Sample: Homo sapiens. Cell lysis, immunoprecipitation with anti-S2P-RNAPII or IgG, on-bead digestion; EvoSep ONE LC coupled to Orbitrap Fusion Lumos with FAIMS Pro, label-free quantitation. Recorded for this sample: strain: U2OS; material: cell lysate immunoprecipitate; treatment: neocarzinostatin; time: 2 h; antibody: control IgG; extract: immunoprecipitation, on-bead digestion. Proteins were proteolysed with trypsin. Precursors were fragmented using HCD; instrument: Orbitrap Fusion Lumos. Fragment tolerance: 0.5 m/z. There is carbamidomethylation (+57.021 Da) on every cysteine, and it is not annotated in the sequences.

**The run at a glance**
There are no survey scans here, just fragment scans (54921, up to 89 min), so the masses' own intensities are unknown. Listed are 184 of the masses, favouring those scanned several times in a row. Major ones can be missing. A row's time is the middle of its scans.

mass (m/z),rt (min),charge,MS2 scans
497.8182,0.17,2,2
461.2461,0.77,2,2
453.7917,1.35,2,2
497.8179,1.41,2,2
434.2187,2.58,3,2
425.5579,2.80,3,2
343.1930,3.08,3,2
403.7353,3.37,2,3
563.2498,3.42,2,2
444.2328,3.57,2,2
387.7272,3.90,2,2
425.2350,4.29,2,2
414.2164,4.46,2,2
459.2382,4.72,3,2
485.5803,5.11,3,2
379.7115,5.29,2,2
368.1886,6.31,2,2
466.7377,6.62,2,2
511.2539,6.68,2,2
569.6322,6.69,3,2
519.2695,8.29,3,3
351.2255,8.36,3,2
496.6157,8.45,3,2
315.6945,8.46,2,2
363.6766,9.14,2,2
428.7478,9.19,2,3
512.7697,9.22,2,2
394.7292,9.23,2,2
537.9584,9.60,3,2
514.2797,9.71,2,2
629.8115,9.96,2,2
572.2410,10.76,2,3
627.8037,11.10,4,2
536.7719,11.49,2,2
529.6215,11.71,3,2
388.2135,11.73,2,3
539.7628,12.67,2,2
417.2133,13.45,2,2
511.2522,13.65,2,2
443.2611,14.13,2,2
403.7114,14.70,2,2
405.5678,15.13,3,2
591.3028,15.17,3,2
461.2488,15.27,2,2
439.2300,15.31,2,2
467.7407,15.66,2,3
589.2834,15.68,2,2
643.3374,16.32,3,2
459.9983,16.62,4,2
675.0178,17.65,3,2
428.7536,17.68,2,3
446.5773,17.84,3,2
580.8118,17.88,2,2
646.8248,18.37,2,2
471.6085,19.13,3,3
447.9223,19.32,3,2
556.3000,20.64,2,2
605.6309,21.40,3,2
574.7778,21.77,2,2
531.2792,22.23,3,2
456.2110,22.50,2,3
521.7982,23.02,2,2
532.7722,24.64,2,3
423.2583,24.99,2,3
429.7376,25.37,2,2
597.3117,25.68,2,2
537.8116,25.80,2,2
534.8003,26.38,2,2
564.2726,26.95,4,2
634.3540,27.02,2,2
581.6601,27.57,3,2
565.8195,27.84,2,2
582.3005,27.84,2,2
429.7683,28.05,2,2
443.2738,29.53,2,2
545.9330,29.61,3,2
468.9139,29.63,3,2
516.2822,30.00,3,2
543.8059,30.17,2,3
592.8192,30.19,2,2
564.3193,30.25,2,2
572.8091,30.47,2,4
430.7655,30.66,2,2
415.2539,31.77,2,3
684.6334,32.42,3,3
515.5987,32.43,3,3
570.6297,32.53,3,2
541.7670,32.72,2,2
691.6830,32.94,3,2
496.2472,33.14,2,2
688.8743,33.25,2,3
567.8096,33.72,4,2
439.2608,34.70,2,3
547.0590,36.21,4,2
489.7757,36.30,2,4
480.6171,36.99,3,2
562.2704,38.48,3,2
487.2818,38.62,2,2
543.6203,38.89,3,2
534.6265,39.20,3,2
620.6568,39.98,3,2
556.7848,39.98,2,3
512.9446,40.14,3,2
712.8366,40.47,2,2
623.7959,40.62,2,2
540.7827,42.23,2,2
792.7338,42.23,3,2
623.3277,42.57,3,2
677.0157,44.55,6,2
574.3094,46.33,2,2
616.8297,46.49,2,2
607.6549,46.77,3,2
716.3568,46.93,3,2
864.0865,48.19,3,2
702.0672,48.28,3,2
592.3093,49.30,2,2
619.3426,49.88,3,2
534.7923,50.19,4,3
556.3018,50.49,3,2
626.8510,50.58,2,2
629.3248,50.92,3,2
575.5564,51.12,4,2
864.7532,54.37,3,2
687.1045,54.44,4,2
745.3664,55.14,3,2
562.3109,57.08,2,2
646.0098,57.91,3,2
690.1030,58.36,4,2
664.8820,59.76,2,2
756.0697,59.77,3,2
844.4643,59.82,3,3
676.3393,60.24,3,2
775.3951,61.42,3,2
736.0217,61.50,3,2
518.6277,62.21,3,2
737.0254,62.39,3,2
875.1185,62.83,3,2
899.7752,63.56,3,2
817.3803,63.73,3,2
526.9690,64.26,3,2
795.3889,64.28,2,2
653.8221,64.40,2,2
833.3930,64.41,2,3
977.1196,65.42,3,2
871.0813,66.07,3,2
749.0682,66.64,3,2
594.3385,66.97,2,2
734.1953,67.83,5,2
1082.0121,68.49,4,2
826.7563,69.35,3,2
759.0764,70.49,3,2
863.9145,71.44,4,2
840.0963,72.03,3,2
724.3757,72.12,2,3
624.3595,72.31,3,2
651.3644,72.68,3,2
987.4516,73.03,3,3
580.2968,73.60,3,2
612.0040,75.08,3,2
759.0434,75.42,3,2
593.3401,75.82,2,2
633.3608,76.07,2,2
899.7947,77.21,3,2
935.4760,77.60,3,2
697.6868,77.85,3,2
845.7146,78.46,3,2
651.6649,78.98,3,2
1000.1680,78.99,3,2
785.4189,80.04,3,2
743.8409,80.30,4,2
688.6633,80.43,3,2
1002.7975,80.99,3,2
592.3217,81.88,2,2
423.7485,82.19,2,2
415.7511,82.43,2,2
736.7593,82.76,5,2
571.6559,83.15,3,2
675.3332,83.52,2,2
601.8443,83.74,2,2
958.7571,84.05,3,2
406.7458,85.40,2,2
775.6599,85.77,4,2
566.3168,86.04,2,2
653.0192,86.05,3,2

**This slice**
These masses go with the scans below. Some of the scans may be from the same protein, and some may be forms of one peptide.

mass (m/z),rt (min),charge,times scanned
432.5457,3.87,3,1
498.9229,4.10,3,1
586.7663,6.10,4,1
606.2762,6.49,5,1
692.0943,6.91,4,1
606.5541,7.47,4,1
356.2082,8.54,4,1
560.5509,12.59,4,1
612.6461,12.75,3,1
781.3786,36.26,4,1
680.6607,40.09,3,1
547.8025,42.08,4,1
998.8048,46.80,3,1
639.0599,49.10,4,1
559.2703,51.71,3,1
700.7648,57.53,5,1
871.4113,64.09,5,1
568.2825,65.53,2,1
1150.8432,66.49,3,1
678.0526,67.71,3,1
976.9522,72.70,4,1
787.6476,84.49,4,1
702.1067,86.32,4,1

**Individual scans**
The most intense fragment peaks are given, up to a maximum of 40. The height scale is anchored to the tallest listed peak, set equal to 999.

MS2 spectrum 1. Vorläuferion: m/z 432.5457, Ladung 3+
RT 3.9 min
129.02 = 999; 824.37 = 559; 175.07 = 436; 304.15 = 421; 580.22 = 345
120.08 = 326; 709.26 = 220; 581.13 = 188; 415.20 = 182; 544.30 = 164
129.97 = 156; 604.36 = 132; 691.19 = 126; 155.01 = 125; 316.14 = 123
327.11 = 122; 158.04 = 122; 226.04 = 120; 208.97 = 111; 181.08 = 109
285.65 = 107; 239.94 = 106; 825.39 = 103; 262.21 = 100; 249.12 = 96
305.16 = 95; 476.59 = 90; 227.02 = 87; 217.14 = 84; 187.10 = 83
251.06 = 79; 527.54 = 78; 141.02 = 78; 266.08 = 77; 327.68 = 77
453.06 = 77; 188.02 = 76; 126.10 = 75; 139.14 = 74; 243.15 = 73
Possible sequences:
  KNTKDEFEER: 99%
Peaks accounted for:
* 120.08 = imm F
* 158.04 = y1-NH3
* 175.07 = y1
* 217.14 = y3^2
* 226.04 = b2-NH3
* 243.15 = b2
* 285.65 = b5-NH3^2 or b5-H2O^2
* 304.15 = y2
* 316.14 = a3
* 327.11 = b3-NH3
* 415.20 = y3-H2O
* 476.59 = y7^2
* 527.54 = y8^2
* 580.22 = y4
* 709.26 = y5
* 824.37 = y6
* 825.39 = y6 M+1

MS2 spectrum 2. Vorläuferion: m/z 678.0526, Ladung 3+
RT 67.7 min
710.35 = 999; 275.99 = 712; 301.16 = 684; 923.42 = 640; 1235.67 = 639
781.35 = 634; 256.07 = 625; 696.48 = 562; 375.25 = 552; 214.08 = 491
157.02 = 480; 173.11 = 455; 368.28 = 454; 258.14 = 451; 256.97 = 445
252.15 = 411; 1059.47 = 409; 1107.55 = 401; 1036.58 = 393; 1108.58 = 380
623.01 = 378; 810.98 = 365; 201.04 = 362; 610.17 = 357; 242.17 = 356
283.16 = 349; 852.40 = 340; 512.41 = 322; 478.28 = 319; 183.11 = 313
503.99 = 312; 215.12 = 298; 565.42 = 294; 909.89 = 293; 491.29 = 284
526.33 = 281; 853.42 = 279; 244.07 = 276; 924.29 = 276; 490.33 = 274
Possible sequences:
  GGVSLAALKKALAAAGYDVEK: 99%
Peaks accounted for:
* 214.08 = b3
* 283.16 = b4-H2O
* 301.16 = b4
* 375.25 = y3
* 490.33 = y4
* 710.35 = y6
* 781.35 = y7
* 852.40 = y8
* 909.89 = y18^2
* 923.42 = y9
* 924.29 = y9 M+1
* 1036.58 = y10
* 1107.55 = y11
* 1235.67 = y12

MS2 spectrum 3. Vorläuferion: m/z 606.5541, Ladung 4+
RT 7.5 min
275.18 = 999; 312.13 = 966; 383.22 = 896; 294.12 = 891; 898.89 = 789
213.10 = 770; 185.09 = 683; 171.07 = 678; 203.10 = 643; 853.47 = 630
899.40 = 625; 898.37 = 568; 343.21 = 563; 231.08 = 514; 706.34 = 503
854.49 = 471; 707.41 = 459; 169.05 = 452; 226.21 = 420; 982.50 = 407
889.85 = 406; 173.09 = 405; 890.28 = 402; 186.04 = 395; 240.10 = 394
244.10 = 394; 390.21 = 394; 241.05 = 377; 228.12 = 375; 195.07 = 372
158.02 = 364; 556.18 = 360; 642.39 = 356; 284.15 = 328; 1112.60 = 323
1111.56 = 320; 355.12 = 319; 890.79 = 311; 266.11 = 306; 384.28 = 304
Possible sequences:
  ETVAVKPTENNEEEFTSKDKK: 99%
Peaks accounted for:
* 203.10 = a2
* 213.10 = b2-H2O
* 231.08 = b2
* 275.18 = y2
* 312.13 = b3-H2O
* 390.21 = y3
* 706.34 = y6
* 853.47 = y7
* 898.89 = y15^2
* 982.50 = y8
* 1111.56 = y9

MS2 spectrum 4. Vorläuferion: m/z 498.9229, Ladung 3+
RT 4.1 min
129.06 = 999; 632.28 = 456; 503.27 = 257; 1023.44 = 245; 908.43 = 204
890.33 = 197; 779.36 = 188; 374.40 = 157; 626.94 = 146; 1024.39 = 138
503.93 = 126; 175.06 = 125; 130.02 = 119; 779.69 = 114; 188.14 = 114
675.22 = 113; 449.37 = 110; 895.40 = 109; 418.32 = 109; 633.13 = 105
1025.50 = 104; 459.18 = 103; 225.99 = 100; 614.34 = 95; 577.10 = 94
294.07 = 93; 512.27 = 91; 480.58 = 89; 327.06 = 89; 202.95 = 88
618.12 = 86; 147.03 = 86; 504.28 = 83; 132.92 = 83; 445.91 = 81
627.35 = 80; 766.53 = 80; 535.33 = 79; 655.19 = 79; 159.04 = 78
Compared with scan 1, the neutral mass is about 199.13 Da heavier. Moved by the same mass, divided by the ion's charge: scan 1's y2 to 503.27 (y4 here), y4 to 779.36 (y6 here), y5 to 908.43 (y7 here), y6 to 1023.44 (y8 here), y8^2 to 626.94 (y10^2 here).
Possible sequences:
  KNTKDEFEERAK: 99%
Peaks accounted for:
* 129.06 = y1-H2O
* 147.03 = y1
* 294.07 = b5^2
* 327.06 = b3-NH3
* 418.32 = y10^3
* 503.27 = y4
* 512.27 = y8^2
* 614.34 = y5-H2O
* 626.94 = y10^2
* 632.28 = y5
* 633.13 = y5 M+1
* 779.36 = y6
* 908.43 = y7
* 1023.44 = y8
* 1024.39 = y8 M+1

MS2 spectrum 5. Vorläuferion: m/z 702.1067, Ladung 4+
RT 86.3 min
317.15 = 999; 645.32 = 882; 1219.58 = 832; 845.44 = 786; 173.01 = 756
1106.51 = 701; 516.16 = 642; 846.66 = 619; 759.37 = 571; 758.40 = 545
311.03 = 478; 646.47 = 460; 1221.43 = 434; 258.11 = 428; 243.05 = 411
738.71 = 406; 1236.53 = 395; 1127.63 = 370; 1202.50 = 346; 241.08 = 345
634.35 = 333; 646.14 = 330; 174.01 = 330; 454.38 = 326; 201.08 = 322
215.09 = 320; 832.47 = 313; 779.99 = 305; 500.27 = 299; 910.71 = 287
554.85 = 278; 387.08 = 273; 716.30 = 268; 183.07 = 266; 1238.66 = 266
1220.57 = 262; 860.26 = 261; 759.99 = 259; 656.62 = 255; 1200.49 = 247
Possible sequences:
  KQDFDEDDILKELEELSLEAQGIK: 90%
Peaks accounted for:
* 317.15 = y3
* 516.16 = y5
* 634.35 = b5
* 645.32 = y6
* 646.14 = y6 M+1
* 656.62 = y12-H2O^2
* 738.71 = b12^2
* 758.40 = y7
* 845.44 = y8
* 860.26 = b7-H2O or b14^2
* 1106.51 = b9
* 1202.50 = b10-NH3
* 1219.58 = b10
* 1220.57 = b10 M+1

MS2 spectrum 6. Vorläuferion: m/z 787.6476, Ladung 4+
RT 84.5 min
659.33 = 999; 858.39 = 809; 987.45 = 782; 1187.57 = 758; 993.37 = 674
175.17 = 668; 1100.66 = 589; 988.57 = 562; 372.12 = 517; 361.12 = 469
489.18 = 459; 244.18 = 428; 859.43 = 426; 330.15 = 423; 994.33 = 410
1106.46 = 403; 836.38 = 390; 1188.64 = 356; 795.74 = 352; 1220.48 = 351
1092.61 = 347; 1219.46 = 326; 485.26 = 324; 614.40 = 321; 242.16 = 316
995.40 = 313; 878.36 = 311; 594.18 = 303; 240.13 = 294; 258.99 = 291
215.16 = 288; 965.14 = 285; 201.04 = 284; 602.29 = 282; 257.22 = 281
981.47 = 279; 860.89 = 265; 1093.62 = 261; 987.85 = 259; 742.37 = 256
Relative to scan 5, the neutral mass is about 342.16 Da heavier. Shared peaks include that scan's b9 and b10. Shifted by that mass: scan 5's y3 to 659.33 (y6 here), y5 to 858.39 (y8 here), y6 to 987.45 (y9 here), y7 to 1100.66 (y10 here), y8 to 1187.57 (y11 here).
Possible sequences:
  KQDFDEDDILKELEELSLEAQGIKADR: 99%
Peaks accounted for:
* 175.17 = y1
* 240.13 = b2-NH3
* 257.22 = b2
* 330.15 = y6^2
* 361.12 = y3
* 372.12 = b3
* 489.18 = y4
* 602.29 = y5
* 659.33 = y6
* 795.74 = b13^2 or y21^3
* 836.38 = y15^2
* 858.39 = y8
* 859.43 = y8 M+1
* 878.36 = b7
* 965.14 = y17^2
* 981.47 = b16^2
* 987.45 = y9
* 993.37 = b8
* 994.33 = b8 M+1
* 1100.66 = y10
* 1106.46 = b9
* 1187.57 = y11
* 1188.64 = y11 M+1
* 1219.46 = b10

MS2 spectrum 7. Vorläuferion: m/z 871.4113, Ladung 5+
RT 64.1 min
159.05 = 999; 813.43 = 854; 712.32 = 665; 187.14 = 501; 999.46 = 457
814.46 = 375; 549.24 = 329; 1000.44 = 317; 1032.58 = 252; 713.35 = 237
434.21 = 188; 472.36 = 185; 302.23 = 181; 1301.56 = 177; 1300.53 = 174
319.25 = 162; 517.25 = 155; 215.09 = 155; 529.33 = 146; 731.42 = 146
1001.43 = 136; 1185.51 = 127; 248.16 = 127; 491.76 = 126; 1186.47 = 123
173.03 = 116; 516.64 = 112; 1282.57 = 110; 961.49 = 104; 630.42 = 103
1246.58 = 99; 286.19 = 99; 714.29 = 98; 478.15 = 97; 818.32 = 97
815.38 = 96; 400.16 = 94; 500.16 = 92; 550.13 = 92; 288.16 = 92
Possible sequences:
  TLKGETTTEAVDAATAEKVFKQYANDNGVDGEWTYDDATK: 90%
Peaks accounted for:
* 159.05 = imm W
* 187.14 = a2
* 215.09 = b2
* 248.16 = y2
* 302.23 = y3-NH3
* 319.25 = y3
* 400.16 = b4
* 434.21 = y4
* 500.16 = y8^2
* 517.25 = b10^2
* 529.33 = b5
* 549.24 = y5
* 550.13 = y5 M+1
* 630.42 = b6
* 712.32 = y6
* 731.42 = b7
* 813.43 = y7
* 814.46 = y7 M+1
* 961.49 = b9
* 999.46 = y8
* 1000.44 = y8 M+1
* 1032.58 = b10 or b20^2
* 1185.51 = y10
* 1246.58 = b12
* 1282.57 = y11-H2O
* 1300.53 = y11

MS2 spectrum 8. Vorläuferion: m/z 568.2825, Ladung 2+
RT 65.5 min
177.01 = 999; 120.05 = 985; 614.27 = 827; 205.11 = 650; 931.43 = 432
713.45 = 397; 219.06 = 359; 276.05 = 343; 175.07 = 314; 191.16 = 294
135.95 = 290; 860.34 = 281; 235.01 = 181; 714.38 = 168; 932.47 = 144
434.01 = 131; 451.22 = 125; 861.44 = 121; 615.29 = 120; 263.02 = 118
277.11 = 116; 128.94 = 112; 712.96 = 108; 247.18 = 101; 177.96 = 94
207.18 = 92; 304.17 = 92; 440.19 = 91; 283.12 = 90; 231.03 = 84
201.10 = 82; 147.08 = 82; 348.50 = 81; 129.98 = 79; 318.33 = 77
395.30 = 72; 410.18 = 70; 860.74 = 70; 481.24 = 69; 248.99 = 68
Possible sequences:
  GFAFVYFER: 99%
Peaks accounted for:
* 120.05 = imm F
* 135.95 = imm Y
* 175.07 = y1
* 177.01 = a2
* 205.11 = b2
* 276.05 = b3
* 304.17 = y2
* 395.30 = a4
* 451.22 = y3
* 614.27 = y4
* 615.29 = y4 M+1
* 713.45 = y5
* 714.38 = y5 M+1
* 860.34 = y6
* 931.43 = y7
* 932.47 = y7 M+1

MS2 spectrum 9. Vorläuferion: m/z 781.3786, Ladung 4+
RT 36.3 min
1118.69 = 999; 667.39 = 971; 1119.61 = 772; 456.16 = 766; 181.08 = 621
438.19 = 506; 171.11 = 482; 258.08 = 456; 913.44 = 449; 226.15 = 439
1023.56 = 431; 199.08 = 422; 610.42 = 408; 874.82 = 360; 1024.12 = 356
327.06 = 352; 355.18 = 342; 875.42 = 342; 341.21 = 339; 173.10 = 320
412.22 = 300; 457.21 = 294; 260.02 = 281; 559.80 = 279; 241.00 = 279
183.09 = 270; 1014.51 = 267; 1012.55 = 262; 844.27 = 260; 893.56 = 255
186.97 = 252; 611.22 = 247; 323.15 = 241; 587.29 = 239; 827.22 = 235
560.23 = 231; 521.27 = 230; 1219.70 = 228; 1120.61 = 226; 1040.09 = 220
Possible sequences:
  EAGTDMQESQPTVGLDDETPQLLGPTHKK: 90%
Peaks accounted for:
* 173.10 = a2
* 183.09 = b2-H2O
* 258.08 = b3
* 412.22 = y3
* 456.16 = b5-H2O
* 457.21 = b5-H2O M+1
* 521.27 = y14-H2O^3 or y14-NH3^3
* 559.80 = y10^2
* 587.29 = b6-H2O
* 610.42 = y5
* 667.39 = y6
* 844.27 = b8-H2O
* 874.82 = y16^2
* 893.56 = y8
* 1014.51 = y19-H2O^2
* 1023.56 = y19^2
* 1118.69 = y10
* 1119.61 = y10 M+1
* 1219.70 = y11

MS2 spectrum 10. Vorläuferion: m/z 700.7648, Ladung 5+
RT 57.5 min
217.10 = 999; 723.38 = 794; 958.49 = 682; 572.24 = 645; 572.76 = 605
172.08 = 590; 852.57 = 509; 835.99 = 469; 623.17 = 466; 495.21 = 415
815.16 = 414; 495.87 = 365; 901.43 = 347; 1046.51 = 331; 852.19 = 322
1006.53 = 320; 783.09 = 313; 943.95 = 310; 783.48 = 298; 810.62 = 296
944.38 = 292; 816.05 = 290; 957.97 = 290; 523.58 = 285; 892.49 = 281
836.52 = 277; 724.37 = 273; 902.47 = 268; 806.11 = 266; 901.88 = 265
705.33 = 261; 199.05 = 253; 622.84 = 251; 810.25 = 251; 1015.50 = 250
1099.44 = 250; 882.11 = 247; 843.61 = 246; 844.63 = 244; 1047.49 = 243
Possible sequences:
  MIKNFDRENVRIPGMLIIDTPGHESFSNLR: 90%
Peaks accounted for:
* 217.10 = a2
* 495.21 = y8^2
* 572.24 = y10^2
* 622.84 = y11^2
* 705.33 = y6-H2O
* 723.38 = y6
* 724.37 = y6 M+1
* 835.99 = b14^2
* 852.57 = y7
* 892.49 = b15-H2O^2
* 901.43 = b15^2
* 943.95 = y17^2
* 958.49 = b16^2
* 1046.51 = y9
* 1047.49 = y9 M+1

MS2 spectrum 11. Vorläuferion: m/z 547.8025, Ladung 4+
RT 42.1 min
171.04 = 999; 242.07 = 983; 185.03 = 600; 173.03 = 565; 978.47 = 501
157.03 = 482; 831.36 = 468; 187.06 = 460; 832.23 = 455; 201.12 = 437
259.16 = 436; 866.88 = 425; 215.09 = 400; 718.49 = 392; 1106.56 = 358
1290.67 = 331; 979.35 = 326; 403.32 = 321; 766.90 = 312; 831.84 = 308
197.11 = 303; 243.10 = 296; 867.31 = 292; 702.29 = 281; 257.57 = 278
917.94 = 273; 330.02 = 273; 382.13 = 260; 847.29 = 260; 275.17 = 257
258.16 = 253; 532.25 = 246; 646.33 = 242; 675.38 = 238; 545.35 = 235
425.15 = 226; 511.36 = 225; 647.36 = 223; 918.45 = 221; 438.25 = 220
Possible sequences:
  LGALTAEEIALKMEADEKKK: 99%
Peaks accounted for:
* 171.04 = b2
* 242.07 = b3
* 258.16 = y2-NH3
* 275.17 = y2
* 403.32 = y3
* 438.25 = b5-H2O
* 532.25 = y4
* 646.33 = y11^2
* 647.36 = y5
* 702.29 = y12^2
* 718.49 = y6
* 766.90 = y13^2
* 831.36 = y14^2
* 847.29 = y7
* 866.88 = y15^2
* 917.94 = y16^2
* 978.47 = y8
* 979.35 = y8 M+1
* 1106.56 = y9
* 1290.67 = y11

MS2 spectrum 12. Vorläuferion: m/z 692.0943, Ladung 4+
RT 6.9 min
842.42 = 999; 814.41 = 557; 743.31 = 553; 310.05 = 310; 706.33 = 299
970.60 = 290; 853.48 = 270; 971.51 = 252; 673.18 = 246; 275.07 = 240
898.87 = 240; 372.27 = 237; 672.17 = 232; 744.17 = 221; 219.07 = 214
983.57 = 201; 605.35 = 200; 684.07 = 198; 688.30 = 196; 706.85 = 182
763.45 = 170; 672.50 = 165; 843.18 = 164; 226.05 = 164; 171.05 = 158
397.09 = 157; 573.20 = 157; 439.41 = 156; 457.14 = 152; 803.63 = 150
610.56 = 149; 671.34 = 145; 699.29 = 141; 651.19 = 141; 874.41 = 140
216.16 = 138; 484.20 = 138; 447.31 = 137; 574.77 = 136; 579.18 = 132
Compared with scan 3, this peptide measures about 342.16 Da heavier. The peaks in common include scan 3's y2 and y7. Shifted by that mass: that scan's b2 to 573.20 (b5 here).
Possible sequences:
  ADRETVAVKPTENNEEEFTSKDKK: 90%
Peaks accounted for:
* 275.07 = y2
* 372.27 = b7^2 or y3-H2O
* 573.20 = b5
* 605.35 = y5
* 672.17 = b6
* 706.85 = b13^2
* 743.31 = b7
* 744.17 = b7 M+1
* 763.45 = b14^2
* 814.41 = a8
* 842.42 = b8
* 853.48 = y7
* 898.87 = y15^2 or y23^3
* 970.60 = b9

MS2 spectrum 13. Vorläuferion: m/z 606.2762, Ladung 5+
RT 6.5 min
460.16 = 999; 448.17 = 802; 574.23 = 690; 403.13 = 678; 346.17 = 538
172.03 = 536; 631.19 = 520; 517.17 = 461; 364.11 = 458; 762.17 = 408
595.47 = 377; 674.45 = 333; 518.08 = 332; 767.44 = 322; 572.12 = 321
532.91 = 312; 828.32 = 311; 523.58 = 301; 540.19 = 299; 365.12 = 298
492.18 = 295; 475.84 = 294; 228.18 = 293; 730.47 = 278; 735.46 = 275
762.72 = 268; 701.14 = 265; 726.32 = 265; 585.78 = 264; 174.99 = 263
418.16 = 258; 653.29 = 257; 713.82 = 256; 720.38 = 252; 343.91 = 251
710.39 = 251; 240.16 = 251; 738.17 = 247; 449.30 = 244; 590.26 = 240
Possible sequences:
  RAHT[Phospho]PTPGIYMGRPTHSGGGGGGGGGGGGGGGGR: 50%
  RAHTPT[Phospho]PGIYMGRPTHSGGGGGGGGGGGGGGGGR: 15%
  RAHTPTPGIYMGRPTHS[Phospho]GGGGGGGGGGGGGGGGR: 10%
The peaks do not settle the modification site.
Peaks accounted for, taking the likeliest candidate:
* 174.99 = y1
* 228.18 = b2
* 346.17 = y4
* 403.13 = y5
* 448.17 = b4-H3PO4
* 449.30 = b4-H3PO4 M+1
* 460.16 = y6
* 517.17 = y7
* 574.23 = y8
* 631.19 = y9
* 726.32 = b6-H2O
* 828.32 = y30^3

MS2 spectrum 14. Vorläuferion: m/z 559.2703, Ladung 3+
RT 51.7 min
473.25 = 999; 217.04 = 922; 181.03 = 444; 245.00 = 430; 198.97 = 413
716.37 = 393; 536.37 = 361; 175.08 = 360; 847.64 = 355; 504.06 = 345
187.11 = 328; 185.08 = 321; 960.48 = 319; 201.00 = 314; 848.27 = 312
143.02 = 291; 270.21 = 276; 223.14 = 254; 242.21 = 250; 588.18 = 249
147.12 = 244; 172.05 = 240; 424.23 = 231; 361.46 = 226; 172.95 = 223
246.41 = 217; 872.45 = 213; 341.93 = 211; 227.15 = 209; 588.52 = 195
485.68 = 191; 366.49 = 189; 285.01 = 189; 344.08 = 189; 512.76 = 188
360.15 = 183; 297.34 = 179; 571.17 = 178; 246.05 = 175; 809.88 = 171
Possible sequences:
  DEDDLQLMKDLGQR: 99%
Peaks accounted for:
* 175.08 = y1
* 217.04 = a2
* 245.00 = b2
* 360.15 = y3
* 424.23 = y7^2
* 473.25 = y4
* 571.17 = y5-NH3 or b5-NH3
* 588.18 = b5 or y5
* 716.37 = y6
* 960.48 = y8

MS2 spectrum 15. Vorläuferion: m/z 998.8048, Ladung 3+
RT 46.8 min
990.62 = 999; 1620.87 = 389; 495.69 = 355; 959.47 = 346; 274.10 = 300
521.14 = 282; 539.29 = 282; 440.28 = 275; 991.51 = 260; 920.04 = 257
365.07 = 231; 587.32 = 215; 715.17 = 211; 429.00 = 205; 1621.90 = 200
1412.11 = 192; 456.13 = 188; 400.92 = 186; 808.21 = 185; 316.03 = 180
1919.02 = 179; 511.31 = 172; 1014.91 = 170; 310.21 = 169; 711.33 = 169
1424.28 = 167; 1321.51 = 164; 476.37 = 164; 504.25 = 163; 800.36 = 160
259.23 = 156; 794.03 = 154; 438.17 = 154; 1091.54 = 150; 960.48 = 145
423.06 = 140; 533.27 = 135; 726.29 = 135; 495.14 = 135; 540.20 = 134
Compared with scan 9, this peptide measures about 128.09 Da lighter. Shifted by that mass, divided by the ion's charge: that scan's y6 to 539.29 (y5 here), y10 to 990.62 (y9 here), y10^2 to 495.69 (y9^2 here), y11 to 1091.54 (y10 here), y19^2 to 959.47 (y18^2 here).
Possible sequences:
  EAGTDMQESQPTVGLDDETPQLLGPTHK: 90%
Peaks accounted for:
* 456.13 = b5-H2O
* 495.69 = y9^2
* 539.29 = y5
* 540.20 = y5 M+1
* 587.32 = b6-H2O
* 715.17 = b7-H2O
* 726.29 = y13^2
* 959.47 = y18^2
* 990.62 = y9
* 991.51 = y9 M+1
* 1014.91 = y19-H2O^2 or y19-NH3^2
* 1091.54 = y10
* 1620.87 = y15
* 1621.90 = y15 M+1

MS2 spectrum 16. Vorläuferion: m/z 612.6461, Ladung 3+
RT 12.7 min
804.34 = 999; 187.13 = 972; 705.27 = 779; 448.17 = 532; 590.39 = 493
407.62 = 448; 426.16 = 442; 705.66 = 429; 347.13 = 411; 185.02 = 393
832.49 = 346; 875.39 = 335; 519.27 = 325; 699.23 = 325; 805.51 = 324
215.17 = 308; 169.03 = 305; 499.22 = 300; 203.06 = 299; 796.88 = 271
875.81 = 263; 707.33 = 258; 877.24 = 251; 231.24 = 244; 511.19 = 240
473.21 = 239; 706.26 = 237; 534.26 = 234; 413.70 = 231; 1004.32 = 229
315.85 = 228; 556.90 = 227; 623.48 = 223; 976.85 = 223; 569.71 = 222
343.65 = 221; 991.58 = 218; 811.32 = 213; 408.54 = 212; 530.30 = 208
Possible sequences:
  TLKGETTTEAVDAATAEK: 99%
Peaks accounted for:
* 187.13 = a2
* 215.17 = b2
* 315.85 = b6^2
* 347.13 = y3
* 448.17 = y4
* 511.19 = b5-H2O
* 519.27 = y5
* 590.39 = y6
* 705.27 = y7
* 804.34 = y8
* 805.51 = y8 M+1
* 811.32 = y16^2
* 832.49 = b8
* 875.39 = y9
* 1004.32 = y10

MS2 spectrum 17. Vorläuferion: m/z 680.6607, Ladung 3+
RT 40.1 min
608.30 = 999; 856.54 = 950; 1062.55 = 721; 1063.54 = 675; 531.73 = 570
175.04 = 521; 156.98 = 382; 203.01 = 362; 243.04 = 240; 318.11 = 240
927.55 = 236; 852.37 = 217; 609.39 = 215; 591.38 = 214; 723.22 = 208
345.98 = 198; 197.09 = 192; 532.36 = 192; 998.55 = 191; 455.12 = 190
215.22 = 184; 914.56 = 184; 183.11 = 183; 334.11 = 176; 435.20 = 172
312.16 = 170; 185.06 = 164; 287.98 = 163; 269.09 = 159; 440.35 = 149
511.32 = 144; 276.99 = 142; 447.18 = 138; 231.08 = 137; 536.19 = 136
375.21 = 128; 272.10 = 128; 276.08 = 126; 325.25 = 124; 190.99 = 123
Possible sequences:
  SDDDGFEIVPIEDPAKHR: 99%
Peaks accounted for:
* 156.98 = y1-H2O or y2^2
* 175.04 = y1
* 185.06 = b2-H2O
* 203.01 = b2
* 312.16 = y2
* 318.11 = b3
* 440.35 = y3 or b8^2
* 511.32 = y4
* 531.73 = y9^2
* 591.38 = y5-NH3
* 608.30 = y5
* 609.39 = y5 M+1
* 723.22 = y6
* 852.37 = y7
* 1062.55 = y9

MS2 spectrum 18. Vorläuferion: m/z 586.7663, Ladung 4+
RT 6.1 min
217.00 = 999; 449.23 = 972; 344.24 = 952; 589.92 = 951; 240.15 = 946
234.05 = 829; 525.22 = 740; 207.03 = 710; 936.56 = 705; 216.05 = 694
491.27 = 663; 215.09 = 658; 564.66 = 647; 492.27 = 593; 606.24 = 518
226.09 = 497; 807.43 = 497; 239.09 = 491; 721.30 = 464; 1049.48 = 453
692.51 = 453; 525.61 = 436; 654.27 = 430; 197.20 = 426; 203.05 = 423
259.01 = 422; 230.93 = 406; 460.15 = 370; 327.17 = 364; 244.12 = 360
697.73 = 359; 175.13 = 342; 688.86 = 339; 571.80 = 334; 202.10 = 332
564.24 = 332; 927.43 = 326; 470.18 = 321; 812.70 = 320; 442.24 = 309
Possible sequences:
  KQSFDDNDSEELEDKDSKSK: 99%
Peaks accounted for:
* 234.05 = y2
* 344.24 = b3
* 449.23 = y4
* 491.27 = b4
* 564.24 = y5
* 589.92 = y10^2
* 606.24 = b5
* 654.27 = y11^2
* 692.51 = y6
* 697.73 = y12^2
* 721.30 = b6
* 807.43 = y7
* 812.70 = y14^2
* 927.43 = y16^2
* 936.56 = y8
* 1049.48 = y9

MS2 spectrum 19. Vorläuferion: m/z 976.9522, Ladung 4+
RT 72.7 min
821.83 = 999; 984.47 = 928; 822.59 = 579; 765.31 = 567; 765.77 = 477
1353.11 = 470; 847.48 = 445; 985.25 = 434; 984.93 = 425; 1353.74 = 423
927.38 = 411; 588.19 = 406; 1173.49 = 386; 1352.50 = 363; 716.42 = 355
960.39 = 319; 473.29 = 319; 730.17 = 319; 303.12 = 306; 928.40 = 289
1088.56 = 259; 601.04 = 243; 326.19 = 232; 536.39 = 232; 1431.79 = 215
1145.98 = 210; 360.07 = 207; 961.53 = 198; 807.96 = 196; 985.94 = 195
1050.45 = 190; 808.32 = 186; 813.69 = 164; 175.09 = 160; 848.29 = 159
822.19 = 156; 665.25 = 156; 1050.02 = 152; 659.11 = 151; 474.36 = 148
Against scan 14, this peptide measures about 2228.99 Da heavier. The peaks in common include that scan's y1, y3, y4, y6 and y8.
Possible sequences:
  RIEREEEEEEEALPLDMMDEDDLQLMKDLGQR: 99%
Peaks accounted for:
* 175.09 = y1
* 303.12 = y2
* 360.07 = y3
* 473.29 = y4
* 536.39 = b8^2
* 588.19 = y5
* 601.04 = b9^2
* 659.11 = y11^2
* 665.25 = b10^2
* 716.42 = y6
* 730.17 = b11^2
* 765.31 = b12^2
* 821.83 = b13^2
* 847.48 = y7
* 848.29 = y7 M+1
* 927.38 = b15^2
* 960.39 = y8
* 961.53 = y8 M+1
* 984.47 = b16^2
* 1050.45 = b17^2
* 1088.56 = y9
* 1173.49 = b19^2
* 1352.50 = b22^2
* 1431.79 = y12

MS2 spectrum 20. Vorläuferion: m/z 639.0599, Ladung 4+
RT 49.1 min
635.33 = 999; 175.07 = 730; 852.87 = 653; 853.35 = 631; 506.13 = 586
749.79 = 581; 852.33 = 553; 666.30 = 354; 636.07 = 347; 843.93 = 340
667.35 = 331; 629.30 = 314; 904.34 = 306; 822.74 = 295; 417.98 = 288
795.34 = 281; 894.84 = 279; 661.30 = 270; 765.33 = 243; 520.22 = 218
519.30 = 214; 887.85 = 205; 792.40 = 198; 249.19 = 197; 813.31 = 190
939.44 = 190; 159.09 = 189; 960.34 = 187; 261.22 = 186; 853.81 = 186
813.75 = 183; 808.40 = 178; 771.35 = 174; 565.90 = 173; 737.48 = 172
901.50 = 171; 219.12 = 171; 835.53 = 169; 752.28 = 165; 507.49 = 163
Possible sequences:
  SRGFAFVYFERIDDSKEAMER: 99%
Peaks accounted for:
* 175.07 = y1
* 506.13 = y4
* 519.30 = b5
* 635.33 = y5
* 666.30 = b6
* 737.48 = b12^2
* 765.33 = b7
* 795.34 = b13^2
* 813.31 = y13^2
* 822.74 = y20^3
* 852.87 = b14^2
* 894.84 = y14^2
* 960.34 = b16^2

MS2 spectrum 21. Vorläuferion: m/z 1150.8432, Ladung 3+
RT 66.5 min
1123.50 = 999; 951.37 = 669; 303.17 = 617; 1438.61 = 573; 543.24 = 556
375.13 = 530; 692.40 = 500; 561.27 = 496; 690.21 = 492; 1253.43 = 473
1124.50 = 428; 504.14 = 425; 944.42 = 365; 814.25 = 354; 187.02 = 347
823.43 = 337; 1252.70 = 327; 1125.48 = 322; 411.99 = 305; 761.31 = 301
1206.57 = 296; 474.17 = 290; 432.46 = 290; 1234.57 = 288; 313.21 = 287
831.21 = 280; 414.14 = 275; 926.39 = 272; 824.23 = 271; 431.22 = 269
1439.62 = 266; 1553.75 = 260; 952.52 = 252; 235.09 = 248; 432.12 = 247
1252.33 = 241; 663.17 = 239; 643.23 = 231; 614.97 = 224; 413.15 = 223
Possible sequences:
  VSGDDFSVPSKNSESTLFDSVEGDGAMMEEGVK: 90%
Peaks accounted for:
* 187.02 = b2
* 303.17 = y3
* 414.14 = y4-H2O
* 432.46 = y4
* 474.17 = b5
* 561.27 = y5
* 690.21 = b7-H2O
* 692.40 = y6
* 823.43 = y7
* 944.42 = y27^3
* 951.37 = y9
* 952.52 = y9 M+1
* 1123.50 = y11
* 1124.50 = y11 M+1
* 1234.57 = y12-H2O
* 1252.70 = y12
* 1438.61 = y14
* 1439.62 = y14 M+1
* 1553.75 = y15

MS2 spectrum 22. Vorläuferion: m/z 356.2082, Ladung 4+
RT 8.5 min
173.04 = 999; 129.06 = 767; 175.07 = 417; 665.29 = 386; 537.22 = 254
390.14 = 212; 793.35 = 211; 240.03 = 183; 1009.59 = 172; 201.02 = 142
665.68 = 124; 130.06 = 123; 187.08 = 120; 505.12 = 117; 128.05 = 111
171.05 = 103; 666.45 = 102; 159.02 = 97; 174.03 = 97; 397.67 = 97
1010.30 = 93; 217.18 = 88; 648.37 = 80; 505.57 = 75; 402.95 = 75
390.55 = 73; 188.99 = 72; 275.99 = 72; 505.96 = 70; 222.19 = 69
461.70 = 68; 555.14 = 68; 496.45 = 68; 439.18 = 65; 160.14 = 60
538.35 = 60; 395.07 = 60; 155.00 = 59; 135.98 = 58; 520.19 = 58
Possible sequences:
  ITVVSEKQFSKR: 99%
Peaks accounted for:
* 175.07 = y1
* 187.08 = a2
* 390.14 = y3
* 397.67 = y6^2
* 461.70 = y7^2
* 505.12 = y8^2
* 520.19 = y4-NH3
* 537.22 = y4
* 538.35 = y4 M+1
* 648.37 = y5-NH3
* 665.29 = y5
* 793.35 = y6
* 1009.59 = y8

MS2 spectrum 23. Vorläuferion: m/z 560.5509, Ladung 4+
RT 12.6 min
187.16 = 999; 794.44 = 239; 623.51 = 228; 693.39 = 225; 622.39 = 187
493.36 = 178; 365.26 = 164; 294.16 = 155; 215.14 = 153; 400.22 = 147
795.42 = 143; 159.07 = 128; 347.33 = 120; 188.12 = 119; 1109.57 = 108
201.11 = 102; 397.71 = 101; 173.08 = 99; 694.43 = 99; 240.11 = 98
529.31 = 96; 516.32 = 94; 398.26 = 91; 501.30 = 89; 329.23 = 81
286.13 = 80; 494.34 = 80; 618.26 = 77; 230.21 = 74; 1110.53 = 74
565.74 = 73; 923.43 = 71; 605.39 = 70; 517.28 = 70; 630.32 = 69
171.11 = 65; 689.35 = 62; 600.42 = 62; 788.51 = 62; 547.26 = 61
Possible sequences:
  TLKGETTTKAVDAETAEKAFK: 99%
Peaks accounted for:
* 187.16 = a2
* 201.11 = b4^2
* 215.14 = b2
* 294.16 = y2
* 347.33 = y6^2
* 365.26 = y3
* 397.71 = y7^2 or y11-H2O^3
* 400.22 = b4
* 493.36 = y4
* 494.34 = y4 M+1
* 501.30 = a5
* 516.32 = b10^2
* 529.31 = b5
* 565.74 = b11^2
* 622.39 = y5
* 623.51 = b12^2
* 630.32 = b6
* 693.39 = y6
* 694.43 = y6 M+1
* 794.44 = y7
* 795.42 = y7 M+1
* 923.43 = y8
* 1109.57 = y10
* 1110.53 = y10 M+1

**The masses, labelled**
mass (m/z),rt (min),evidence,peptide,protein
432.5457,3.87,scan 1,KNTKDEFEER,EIF5B
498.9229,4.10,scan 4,KNTKDEFEERAK,EIF5B
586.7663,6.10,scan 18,KQSFDDNDSEELEDKDSKSK,EIF5B
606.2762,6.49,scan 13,RAHT[Phospho]PTPGIYMGRPTHSGGGGGGGGGGGGGGGGR (only a guess),"TRA2A, if the peptide is right"
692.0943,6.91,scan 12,ADRETVAVKPTENNEEEFTSKDKK,EIF5B
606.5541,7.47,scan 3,ETVAVKPTENNEEEFTSKDKK,EIF5B
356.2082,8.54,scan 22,ITVVSEKQFSKR,RPL22L1
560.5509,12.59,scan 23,TLKGETTTKAVDAETAEKAFK,"spg of Streptococcus sp., a contaminant"
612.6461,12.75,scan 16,TLKGETTTEAVDAATAEK,"spg of Streptococcus sp., a contaminant"
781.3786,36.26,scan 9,EAGTDMQESQPTVGLDDETPQLLGPTHKK,TTF1
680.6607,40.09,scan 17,SDDDGFEIVPIEDPAKHR,FTSJ3
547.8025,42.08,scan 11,LGALTAEEIALKMEADEKKK,KRR1
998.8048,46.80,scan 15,EAGTDMQESQPTVGLDDETPQLLGPTHK,TTF1
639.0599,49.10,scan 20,SRGFAFVYFERIDDSKEAMER,TRA2A
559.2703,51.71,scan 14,DEDDLQLMKDLGQR,NOC3L
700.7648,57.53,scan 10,MIKNFDRENVRIPGMLIIDTPGHESFSNLR,EIF5B
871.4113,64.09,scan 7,TLKGETTTEAVDAATAEKVFKQYANDNGVDGEWTYDDATK,"spg of Streptococcus sp., a contaminant"
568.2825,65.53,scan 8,GFAFVYFER,TRA2A
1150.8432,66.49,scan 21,VSGDDFSVPSKNSESTLFDSVEGDGAMMEEGVK,TTF1
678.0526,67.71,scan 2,GGVSLAALKKALAAAGYDVEK,H1-1
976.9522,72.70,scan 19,RIEREEEEEEEALPLDMMDEDDLQLMKDLGQR,NOC3L
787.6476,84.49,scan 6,KQDFDEDDILKELEELSLEAQGIKADR,EIF5B
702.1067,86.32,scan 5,KQDFDEDDILKELEELSLEAQGIK,EIF5B

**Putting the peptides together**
- Scans 1, 3, 4, 5, 6, 10, 12 and 18: 8 peptides of Eukaryotic translation initiation factor 5B (EIF5B, O60841). These scans cover residues 50-97, 105-124, 684-713 and 781-792 of its 1220 residues.
- Scans 7, 16 and 23: 3 peptides of Immunoglobulin G-binding protein G (spg, P06654, Streptococcus sp.), a common contaminant. These scans cover residues 237-276 and 307-327 of its 448 residues.
- Scans 8 and 20: 2 peptides of Transformer-2 protein homolog alpha (TRA2A, Q13595). These scans cover residues 159-179 of its 282 residues. Scan 13 may belong here too.
- Scans 9, 15 and 21: 3 peptides of Transcription termination factor 1 (TTF1, Q15361). These scans cover residues 245-273 and 402-434 of its 905 residues.
- Scans 14 and 19: 2 peptides of Nucleolar complex protein 3 homolog (NOC3L, Q8WTT2). These scans cover residues 75-106 of its 800 residues.